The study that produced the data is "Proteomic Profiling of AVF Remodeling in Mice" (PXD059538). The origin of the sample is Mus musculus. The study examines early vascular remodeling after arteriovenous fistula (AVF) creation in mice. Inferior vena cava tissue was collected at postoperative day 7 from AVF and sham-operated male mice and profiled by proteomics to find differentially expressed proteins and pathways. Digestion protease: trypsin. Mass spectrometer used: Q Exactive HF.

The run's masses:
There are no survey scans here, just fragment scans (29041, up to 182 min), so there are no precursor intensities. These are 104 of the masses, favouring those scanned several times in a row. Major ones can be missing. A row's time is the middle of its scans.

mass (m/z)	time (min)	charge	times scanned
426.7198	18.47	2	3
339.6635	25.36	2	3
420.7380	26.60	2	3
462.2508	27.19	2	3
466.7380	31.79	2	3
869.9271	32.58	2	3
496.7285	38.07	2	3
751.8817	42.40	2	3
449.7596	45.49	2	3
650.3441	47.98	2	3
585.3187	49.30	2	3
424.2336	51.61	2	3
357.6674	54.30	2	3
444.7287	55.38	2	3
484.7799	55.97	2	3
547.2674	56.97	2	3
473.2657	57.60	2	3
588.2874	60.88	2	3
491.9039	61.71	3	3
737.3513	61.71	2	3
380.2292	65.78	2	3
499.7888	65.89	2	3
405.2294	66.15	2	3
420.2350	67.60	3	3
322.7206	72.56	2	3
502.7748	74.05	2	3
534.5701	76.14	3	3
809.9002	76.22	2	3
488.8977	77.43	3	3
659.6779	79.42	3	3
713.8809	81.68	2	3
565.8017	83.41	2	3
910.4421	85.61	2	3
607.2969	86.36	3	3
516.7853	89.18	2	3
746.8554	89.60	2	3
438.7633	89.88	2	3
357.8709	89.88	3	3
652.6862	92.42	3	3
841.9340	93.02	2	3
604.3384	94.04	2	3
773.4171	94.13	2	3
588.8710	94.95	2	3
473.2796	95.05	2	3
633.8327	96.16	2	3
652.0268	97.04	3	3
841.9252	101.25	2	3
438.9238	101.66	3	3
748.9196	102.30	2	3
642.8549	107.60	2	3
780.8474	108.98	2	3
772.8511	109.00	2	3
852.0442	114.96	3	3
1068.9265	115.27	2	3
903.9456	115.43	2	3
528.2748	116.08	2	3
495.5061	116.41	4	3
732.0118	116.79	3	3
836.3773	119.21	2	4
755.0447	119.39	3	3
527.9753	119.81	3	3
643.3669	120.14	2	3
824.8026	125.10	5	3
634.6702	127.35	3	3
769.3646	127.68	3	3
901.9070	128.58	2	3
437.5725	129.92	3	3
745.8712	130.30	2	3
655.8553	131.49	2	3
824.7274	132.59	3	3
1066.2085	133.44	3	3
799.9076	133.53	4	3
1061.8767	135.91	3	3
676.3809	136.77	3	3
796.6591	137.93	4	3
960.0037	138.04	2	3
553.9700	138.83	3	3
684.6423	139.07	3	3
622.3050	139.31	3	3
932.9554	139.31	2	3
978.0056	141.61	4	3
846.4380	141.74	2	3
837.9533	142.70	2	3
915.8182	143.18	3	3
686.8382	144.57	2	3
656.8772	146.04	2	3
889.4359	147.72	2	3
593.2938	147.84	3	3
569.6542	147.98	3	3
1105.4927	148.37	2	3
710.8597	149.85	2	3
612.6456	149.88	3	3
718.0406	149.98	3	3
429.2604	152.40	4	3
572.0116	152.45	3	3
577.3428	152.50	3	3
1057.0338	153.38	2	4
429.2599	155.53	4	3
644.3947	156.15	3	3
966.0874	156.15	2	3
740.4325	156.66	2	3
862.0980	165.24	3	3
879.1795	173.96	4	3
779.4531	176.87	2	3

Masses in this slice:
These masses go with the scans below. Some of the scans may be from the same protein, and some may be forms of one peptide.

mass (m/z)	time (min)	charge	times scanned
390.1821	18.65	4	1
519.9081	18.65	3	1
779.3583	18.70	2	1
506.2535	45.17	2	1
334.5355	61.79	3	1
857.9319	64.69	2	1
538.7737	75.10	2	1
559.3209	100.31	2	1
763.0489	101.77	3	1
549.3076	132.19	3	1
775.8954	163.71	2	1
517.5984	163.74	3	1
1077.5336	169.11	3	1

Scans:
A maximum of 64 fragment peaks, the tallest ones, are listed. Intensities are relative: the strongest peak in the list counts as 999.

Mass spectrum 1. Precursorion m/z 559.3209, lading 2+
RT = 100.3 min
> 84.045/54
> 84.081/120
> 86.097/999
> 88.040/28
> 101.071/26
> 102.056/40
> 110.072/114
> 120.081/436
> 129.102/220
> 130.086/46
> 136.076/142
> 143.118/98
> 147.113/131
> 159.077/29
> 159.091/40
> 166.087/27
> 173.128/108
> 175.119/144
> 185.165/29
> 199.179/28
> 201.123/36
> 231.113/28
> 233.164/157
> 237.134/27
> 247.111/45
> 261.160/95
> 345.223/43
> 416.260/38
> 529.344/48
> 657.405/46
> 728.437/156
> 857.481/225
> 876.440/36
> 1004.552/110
Ions assigned: 84.045 (immonium E-H2O), 86.097 (immonium L/I), 101.071 (immonium Q), 102.056 (immonium E), 120.081 (immonium F), 175.119 (y1), 233.164 (a2), 261.160 (b2), 345.223 (y3), 416.260 (y4), 529.344 (y5), 657.405 (y6), 728.437 (y7), 857.481 (y8), 1004.552 (y9)
Assignment: IFEAQIAGLR
Match probability: 0.99
Other candidates: nothing close

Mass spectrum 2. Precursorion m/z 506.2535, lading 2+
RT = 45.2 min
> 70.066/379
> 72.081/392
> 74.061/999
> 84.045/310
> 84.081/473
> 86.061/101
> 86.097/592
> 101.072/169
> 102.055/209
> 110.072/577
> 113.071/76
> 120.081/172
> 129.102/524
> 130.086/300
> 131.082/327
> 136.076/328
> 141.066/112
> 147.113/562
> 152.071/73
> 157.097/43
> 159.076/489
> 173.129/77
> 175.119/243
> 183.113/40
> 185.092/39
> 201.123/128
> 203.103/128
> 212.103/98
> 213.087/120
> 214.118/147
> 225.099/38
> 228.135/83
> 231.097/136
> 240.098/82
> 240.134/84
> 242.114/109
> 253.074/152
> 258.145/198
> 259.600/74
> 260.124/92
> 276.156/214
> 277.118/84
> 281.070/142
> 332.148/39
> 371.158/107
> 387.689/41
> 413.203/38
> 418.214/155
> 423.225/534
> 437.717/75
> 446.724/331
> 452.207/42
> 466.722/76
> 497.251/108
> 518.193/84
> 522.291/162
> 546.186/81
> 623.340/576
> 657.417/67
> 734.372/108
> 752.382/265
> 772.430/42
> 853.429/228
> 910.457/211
Ions assigned: 72.081 (immonium V), 74.061 (a1), 84.045 (immonium E-H2O), 84.081 (immonium K-NH3), 102.055 (immonium E), 120.081 (immonium F), 129.102 (y1-H2O), 130.086 (y1-NH3), 131.082 (a2), 141.066 (b2-H2O), 147.113 (y1), 159.076 (b2), 173.129 (internal TV-CO), 183.113 (internal TV-H2O), 201.123 (internal TV), 203.103 (internal TE-CO), 213.087 (internal TE-H2O), 231.097 (internal TE), 242.114 (b3-H2O), 258.145 (y2-H2O), 260.124 (b3), 276.156 (y2), 277.118 (internal FE), 332.148 (internal TET), 371.158 (b4-H2O), 418.214 (y7-H2O²⁺), 423.225 (y3), 446.724 (y8-H2O²⁺), 497.251 (precursor-H2O²⁺), 522.291 (y4), 623.340 (y5), 734.372 (y6-H2O), 752.382 (y6), 853.429 (y7), 910.457 (y8)
Assignment: TGTETVFEK
Match probability: 0.99
Other candidates: nothing close

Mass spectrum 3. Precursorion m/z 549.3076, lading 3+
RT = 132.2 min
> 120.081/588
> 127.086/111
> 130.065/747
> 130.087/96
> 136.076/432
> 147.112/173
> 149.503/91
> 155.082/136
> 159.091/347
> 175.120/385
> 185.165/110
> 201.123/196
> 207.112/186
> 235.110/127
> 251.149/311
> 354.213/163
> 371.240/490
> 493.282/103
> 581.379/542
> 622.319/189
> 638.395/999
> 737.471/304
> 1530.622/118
Ions assigned: 127.086 (internal GP-CO), 155.082 (internal GP), 159.091 (immonium W), 175.120 (y1), 201.123 (internal TV), 251.149 (b2), 354.213 (y3-NH3), 371.240 (y3), 493.282 (b4), 581.379 (y5), 622.319 (b5), 638.395 (y6), 737.471 (y7)
Assignment: HLELEWTVGPIPVR
Match probability: 0.99
Other candidates: nothing close

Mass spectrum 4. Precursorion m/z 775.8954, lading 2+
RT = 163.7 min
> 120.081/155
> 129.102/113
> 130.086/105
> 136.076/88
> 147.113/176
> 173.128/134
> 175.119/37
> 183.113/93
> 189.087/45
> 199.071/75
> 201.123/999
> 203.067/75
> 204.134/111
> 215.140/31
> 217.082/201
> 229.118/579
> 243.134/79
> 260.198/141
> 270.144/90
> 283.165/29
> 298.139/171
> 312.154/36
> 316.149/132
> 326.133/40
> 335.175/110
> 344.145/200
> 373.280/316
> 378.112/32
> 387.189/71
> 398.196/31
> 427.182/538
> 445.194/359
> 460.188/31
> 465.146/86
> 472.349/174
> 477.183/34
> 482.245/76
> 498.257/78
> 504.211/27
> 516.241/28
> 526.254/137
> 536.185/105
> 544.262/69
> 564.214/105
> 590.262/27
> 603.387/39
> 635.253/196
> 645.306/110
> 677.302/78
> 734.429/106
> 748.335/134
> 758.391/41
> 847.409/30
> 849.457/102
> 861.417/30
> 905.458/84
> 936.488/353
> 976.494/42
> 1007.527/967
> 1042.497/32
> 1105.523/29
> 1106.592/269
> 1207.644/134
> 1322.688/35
Ions assigned: 129.102 (y1-H2O), 130.086 (y1-NH3), 147.113 (y1), 189.087 (internal DT-CO), 199.071 (internal DT-H2O), 201.123 (a2), 203.067 (internal SD), 217.082 (internal DT), 229.118 (b2), 260.198 (y2), 316.149 (a3), 326.133 (b3-H2O), 344.145 (b3), 373.280 (y3), 378.112 (internal DMM), 387.189 (internal DTVA), 427.182 (b4-H2O), 445.194 (b4), 465.146 (internal SDMM), 472.349 (y4), 477.183 (internal DMMV), 526.254 (b5-H2O), 544.262 (b5), 603.387 (y5), 734.429 (y6), 849.457 (y7), 936.488 (y8), 1007.527 (y9), 1106.592 (y10), 1207.644 (y11)
Assignment: DLDTVASDMMVLLK
Match probability: 0.99
Other candidates: nothing close

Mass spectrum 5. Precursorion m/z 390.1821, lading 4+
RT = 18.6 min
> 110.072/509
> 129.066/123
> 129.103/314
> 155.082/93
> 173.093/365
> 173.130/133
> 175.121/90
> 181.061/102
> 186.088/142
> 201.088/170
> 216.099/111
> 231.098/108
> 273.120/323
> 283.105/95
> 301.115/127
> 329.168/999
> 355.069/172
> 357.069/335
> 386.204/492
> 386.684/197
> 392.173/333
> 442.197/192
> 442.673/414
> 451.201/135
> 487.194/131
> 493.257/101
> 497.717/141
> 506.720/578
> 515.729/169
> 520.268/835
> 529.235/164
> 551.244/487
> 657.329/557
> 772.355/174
Ions assigned: 110.072 (immonium H), 129.066 (internal GA), 129.103 (y1-H2O), 173.093 (internal AE-CO), 173.130 (a2), 186.088 (internal QG), 201.088 (internal AE), 216.099 (internal SQ), 273.120 (internal SQG), 329.168 (y5²⁺), 386.204 (b4), 386.684 (y6²⁺), 442.197 (y7-H2O²⁺), 451.201 (y7²⁺), 506.720 (y8-H2O²⁺), 515.729 (y8²⁺), 520.268 (y4), 551.244 (y9²⁺), 657.329 (b7), 772.355 (y6)
Assignment: LSQGAAEEDHGC[Carbamidomethyl]RK
Match probability: 0.99
Other candidates: nothing close

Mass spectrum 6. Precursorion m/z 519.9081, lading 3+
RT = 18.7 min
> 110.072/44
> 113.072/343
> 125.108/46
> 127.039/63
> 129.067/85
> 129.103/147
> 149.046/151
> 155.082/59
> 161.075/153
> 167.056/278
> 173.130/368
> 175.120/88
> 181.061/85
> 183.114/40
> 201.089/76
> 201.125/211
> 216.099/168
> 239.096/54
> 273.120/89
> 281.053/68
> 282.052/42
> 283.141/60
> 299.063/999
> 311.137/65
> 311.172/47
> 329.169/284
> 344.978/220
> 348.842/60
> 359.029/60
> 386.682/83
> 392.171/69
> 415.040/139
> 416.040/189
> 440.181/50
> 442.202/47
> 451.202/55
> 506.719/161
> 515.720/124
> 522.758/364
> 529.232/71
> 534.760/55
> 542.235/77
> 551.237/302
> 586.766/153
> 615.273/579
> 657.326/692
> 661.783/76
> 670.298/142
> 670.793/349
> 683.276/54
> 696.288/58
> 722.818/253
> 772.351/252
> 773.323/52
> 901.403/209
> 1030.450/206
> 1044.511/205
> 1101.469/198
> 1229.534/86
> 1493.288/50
Same neutral mass as scan 5, at another charge and at about the same time. Recurring here: scan 5's b7, y5²⁺, y6, y6²⁺, y7²⁺, y8²⁺ and y9²⁺.
Ions assigned: 110.072 (immonium H), 129.067 (internal GA), 129.103 (y1-H2O), 173.130 (a2), 183.114 (b2-H2O), 201.089 (internal AE), 201.125 (b2), 216.099 (internal SQ), 273.120 (internal SQG), 311.172 (b3-H2O), 329.169 (y5²⁺), 386.682 (y6²⁺), 442.202 (y7-H2O²⁺), 451.202 (y7²⁺), 506.719 (y8-H2O²⁺), 515.720 (y8²⁺), 542.235 (y9-H2O²⁺), 551.237 (y9²⁺), 586.766 (y10²⁺), 615.273 (y11²⁺), 657.326 (b7), 670.298 (y12-H2O²⁺), 670.793 (y12-NH3²⁺), 722.818 (y13²⁺), 772.351 (y6), 901.403 (b9), 1030.450 (y8), 1101.469 (y9), 1229.534 (y11)
Assignment: LSQGAAEEDHGC[Carbamidomethyl]RK
Match probability: 0.99
Other candidates: nothing close

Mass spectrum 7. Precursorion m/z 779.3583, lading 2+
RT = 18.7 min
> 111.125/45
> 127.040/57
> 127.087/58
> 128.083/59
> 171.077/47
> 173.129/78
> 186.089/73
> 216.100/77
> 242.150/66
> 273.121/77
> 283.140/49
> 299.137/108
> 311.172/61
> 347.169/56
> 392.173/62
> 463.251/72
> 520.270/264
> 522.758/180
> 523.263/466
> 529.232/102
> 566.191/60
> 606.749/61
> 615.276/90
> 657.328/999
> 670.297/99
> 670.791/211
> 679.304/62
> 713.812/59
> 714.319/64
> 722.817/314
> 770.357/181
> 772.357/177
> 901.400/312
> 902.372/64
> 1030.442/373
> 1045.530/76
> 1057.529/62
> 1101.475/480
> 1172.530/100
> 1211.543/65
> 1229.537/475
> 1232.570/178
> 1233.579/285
Same neutral mass as scan 6, at another charge and at about the same time. Recurring here: scan 6's b7, b9, y6, y8, y9, y11, y11²⁺ and y13²⁺.
Ions assigned: 173.129 (a2), 186.089 (internal QG), 216.100 (internal SQ), 273.121 (internal SQG), 311.172 (b3-H2O), 463.251 (y3), 520.270 (y4), 606.749 (y11-NH3²⁺), 615.276 (y11²⁺), 657.328 (b7), 670.297 (y12-H2O²⁺), 670.791 (y12-NH3²⁺), 679.304 (y12²⁺), 713.812 (y13-H2O²⁺), 714.319 (y13-NH3²⁺), 722.817 (y13²⁺), 770.357 (precursor-H2O²⁺), 772.357 (y6), 901.400 (b9), 1030.442 (y8), 1101.475 (y9), 1172.530 (y10), 1211.543 (y11-H2O), 1229.537 (y11)
Assignment: LSQGAAEEDHGC[Carbamidomethyl]RK
Match probability: 0.99
Other candidates: nothing close

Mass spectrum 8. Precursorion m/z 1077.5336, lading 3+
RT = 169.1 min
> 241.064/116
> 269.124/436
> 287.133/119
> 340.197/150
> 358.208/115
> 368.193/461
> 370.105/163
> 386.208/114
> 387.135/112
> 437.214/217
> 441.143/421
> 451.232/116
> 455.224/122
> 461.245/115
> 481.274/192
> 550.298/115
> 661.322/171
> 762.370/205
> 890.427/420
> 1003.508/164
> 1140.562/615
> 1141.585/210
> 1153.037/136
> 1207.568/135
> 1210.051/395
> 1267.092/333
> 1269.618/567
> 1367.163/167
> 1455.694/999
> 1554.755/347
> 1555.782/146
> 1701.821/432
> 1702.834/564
Ions assigned: 269.124 (b4-H2O), 287.133 (b4), 368.193 (b5-H2O), 461.245 (y4), 481.274 (b6-H2O), 661.322 (y6), 762.370 (y7), 890.427 (y8), 1003.508 (y9), 1140.562 (y10), 1210.051 (y20²⁺), 1269.618 (y11), 1455.694 (y12), 1554.755 (y13), 1701.821 (y14), 1702.834 (y14 M+1)
Assignment: AGGTVLSILDEMENVFVWEHLQTAEAQSR
Match probability: 0.90
Other candidates: nothing close

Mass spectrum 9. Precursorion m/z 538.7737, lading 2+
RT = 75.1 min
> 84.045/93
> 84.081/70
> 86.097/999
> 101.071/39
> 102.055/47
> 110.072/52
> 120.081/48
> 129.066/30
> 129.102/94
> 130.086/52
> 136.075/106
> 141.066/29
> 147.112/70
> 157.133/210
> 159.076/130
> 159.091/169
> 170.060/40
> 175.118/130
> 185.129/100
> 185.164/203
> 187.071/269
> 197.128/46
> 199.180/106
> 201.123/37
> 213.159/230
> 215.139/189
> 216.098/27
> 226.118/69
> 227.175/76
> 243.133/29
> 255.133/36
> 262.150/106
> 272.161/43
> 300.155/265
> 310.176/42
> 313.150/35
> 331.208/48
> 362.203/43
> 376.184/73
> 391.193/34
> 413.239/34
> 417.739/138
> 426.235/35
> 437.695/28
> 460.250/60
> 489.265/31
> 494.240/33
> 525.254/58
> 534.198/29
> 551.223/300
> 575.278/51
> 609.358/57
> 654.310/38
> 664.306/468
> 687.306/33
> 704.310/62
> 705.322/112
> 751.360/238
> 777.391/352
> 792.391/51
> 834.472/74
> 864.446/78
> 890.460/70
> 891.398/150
Ions assigned: 84.045 (immonium E-H2O), 86.097 (immonium L/I), 102.055 (immonium E), 157.133 (internal AL-CO), 159.076 (a2), 175.118 (y1), 185.129 (internal AL), 187.071 (b2), 199.180 (internal LL-CO), 227.175 (internal LL), 262.150 (y2), 272.161 (a3), 300.155 (b3), 391.193 (y3), 413.239 (b4), 534.198 (y4-NH3), 551.223 (y4), 664.306 (y5), 777.391 (y6)
Assignment: DALLLC[Carbamidomethyl]ESR
Match probability: 0.99
Other candidates: nothing close

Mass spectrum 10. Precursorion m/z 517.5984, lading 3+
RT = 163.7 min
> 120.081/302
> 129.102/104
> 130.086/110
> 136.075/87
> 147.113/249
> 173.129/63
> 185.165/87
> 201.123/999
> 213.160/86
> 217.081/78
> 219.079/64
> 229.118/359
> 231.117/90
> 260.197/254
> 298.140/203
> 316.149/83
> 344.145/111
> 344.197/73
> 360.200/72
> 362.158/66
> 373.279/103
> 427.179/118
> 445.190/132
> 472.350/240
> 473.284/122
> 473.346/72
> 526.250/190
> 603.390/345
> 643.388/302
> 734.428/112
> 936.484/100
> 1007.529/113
The same neutral mass as scan 4, in a different charge state and at about the same time. Shared peaks include that scan's y1, y2, y3, y4, y5, y6, y8 and y9.
Ions assigned: 129.102 (y1-H2O), 130.086 (y1-NH3), 147.113 (y1), 185.165 (internal VL-CO), 201.123 (a2), 213.160 (internal VL), 217.081 (internal DT), 229.118 (b2), 231.117 (internal MV), 260.197 (y2), 316.149 (a3), 344.145 (b3), 344.197 (internal MVL), 362.158 (internal MMV), 373.279 (y3), 427.179 (b4-H2O), 445.190 (b4), 472.350 (y4), 526.250 (b5-H2O), 603.390 (y5), 734.428 (y6), 936.484 (y8), 1007.529 (y9)
Assignment: DLDTVASDMMVLLK
Match probability: 0.99
Other candidates: nothing close

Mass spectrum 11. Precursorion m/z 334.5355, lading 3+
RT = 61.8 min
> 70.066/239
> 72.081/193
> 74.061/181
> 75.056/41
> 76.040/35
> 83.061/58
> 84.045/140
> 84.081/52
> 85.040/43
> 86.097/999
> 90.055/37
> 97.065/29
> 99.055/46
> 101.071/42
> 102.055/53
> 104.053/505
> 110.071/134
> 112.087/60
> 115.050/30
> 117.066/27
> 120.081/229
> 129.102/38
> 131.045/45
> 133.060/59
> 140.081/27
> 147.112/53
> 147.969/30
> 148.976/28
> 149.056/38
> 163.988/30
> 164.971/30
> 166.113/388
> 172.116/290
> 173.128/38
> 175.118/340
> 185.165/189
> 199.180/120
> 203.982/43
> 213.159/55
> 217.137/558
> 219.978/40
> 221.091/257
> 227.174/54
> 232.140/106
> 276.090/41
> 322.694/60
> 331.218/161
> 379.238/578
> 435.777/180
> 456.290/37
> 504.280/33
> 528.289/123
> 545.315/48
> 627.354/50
Ions assigned: 72.081 (immonium V), 86.097 (immonium L/I), 104.053 (immonium M), 112.087 (immonium R-NH3), 166.113 (y2²⁺), 175.118 (y1), 185.165 (internal LV-CO), 199.180 (internal IL-CO), 213.159 (internal LV), 217.137 (a2), 227.174 (internal IL), 322.694 (y5²⁺), 331.218 (y2), 379.238 (y6²⁺), 435.777 (y7²⁺), 528.289 (y4-NH3), 545.315 (y4), 627.354 (y5-NH3)
Assignment: MILVVDRR
Match probability: 0.99
Other candidates: nothing close

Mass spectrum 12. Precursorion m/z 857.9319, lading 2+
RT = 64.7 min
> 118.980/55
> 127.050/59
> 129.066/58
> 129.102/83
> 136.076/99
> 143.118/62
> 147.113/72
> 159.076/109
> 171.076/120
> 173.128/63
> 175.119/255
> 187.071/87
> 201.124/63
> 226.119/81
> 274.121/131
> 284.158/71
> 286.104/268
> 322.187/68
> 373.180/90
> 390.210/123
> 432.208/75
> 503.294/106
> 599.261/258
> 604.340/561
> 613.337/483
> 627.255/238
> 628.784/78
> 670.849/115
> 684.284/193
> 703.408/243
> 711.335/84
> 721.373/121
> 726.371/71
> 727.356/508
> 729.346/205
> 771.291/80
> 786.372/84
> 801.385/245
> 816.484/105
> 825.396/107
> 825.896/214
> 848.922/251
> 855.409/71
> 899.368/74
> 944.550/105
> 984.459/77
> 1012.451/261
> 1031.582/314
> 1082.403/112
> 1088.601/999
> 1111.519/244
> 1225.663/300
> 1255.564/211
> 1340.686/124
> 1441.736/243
Ions assigned: 173.128 (internal VT-CO), 175.119 (y1), 201.124 (internal VT), 274.121 (b2), 373.180 (y3-NH3), 390.210 (y3), 503.294 (y4), 599.261 (a5), 604.340 (y5), 613.337 (y11²⁺), 627.255 (b5), 670.849 (y12²⁺), 703.408 (y6), 721.373 (y13²⁺), 801.385 (y14²⁺), 848.922 (precursor-H2O²⁺), 899.368 (b8), 944.550 (y8), 984.459 (a9), 1012.451 (b9), 1031.582 (y9), 1088.601 (y10), 1111.519 (b10), 1225.663 (y11), 1340.686 (y12), 1441.736 (y13)
Assignment: LC[Carbamidomethyl]TDHGSQLVTITNR
Match probability: 0.99
Other candidates: nothing close

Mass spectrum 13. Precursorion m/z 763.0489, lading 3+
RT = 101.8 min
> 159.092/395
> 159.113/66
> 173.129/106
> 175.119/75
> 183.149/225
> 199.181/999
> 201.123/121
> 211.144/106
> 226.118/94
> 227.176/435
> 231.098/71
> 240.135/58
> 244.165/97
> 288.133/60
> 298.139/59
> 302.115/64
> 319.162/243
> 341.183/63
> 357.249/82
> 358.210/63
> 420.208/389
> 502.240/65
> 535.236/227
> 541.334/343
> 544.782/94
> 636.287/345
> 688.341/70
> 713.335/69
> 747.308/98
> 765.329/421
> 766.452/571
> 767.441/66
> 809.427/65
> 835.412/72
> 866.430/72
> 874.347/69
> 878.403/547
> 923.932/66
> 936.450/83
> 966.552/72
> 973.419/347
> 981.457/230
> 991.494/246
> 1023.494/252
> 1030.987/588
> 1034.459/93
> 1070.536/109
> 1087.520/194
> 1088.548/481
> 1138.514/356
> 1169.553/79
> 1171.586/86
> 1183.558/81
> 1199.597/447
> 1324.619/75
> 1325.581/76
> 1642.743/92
Ions assigned: 183.149 (internal PL-CO), 199.181 (a2), 211.144 (internal PL), 227.176 (b2), 231.098 (internal ET), 319.162 (y3), 420.208 (y4), 535.236 (y5), 544.782 (y10²⁺), 636.287 (y6), 747.308 (y7-H2O), 765.329 (y7), 809.427 (b7-H2O), 866.430 (y16²⁺), 878.403 (y8), 923.932 (y17²⁺), 981.457 (y18²⁺), 991.494 (y9), 1030.987 (y19²⁺), 1070.536 (b10), 1087.520 (y20²⁺), 1088.548 (y10), 1199.597 (b11)
Assignment: LLVDDDRGVSEPLLETDTGDK
Match probability: 0.99
Other candidates: nothing close

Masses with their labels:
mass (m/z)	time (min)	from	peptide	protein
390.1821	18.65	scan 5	LSQGAAEEDHGC[Carbamidomethyl]RK	Mrc2
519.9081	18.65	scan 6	LSQGAAEEDHGC[Carbamidomethyl]RK	Mrc2
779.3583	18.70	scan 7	LSQGAAEEDHGC[Carbamidomethyl]RK	Mrc2
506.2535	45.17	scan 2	TGTETVFEK	Mustn1
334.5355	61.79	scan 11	MILVVDRR	Lama4
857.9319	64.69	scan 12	LC[Carbamidomethyl]TDHGSQLVTITNR	Mrc2
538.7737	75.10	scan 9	DALLLC[Carbamidomethyl]ESR	Mrc2
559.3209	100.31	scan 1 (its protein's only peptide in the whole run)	IFEAQIAGLR	Krt7 (or a close relative) (rests on one peptide)
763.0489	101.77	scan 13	LLVDDDRGVSEPLLETDTGDK	Man2b1
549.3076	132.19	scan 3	HLELEWTVGPIPVR	Man2b1
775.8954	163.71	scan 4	DLDTVASDMMVLLK	Scpep1
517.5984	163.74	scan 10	DLDTVASDMMVLLK	Scpep1
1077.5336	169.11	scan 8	AGGTVLSILDEMENVFVWEHLQTAEAQSR	Mrc2

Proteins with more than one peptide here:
- Scans 3 and 13: 2 peptides of Lysosomal alpha-mannosidase (Man2b1, O09159). These scans cover residues 710-723 and 818-838 of its 1013 residues.
- Scans 5, 6, 7, 8, 9 and 12: 4 peptides of C-type mannose receptor 2 (Mrc2, Q64449). These scans cover residues 509-522, 547-561, 1147-1155 and 1296-1324 of its 1479 residues.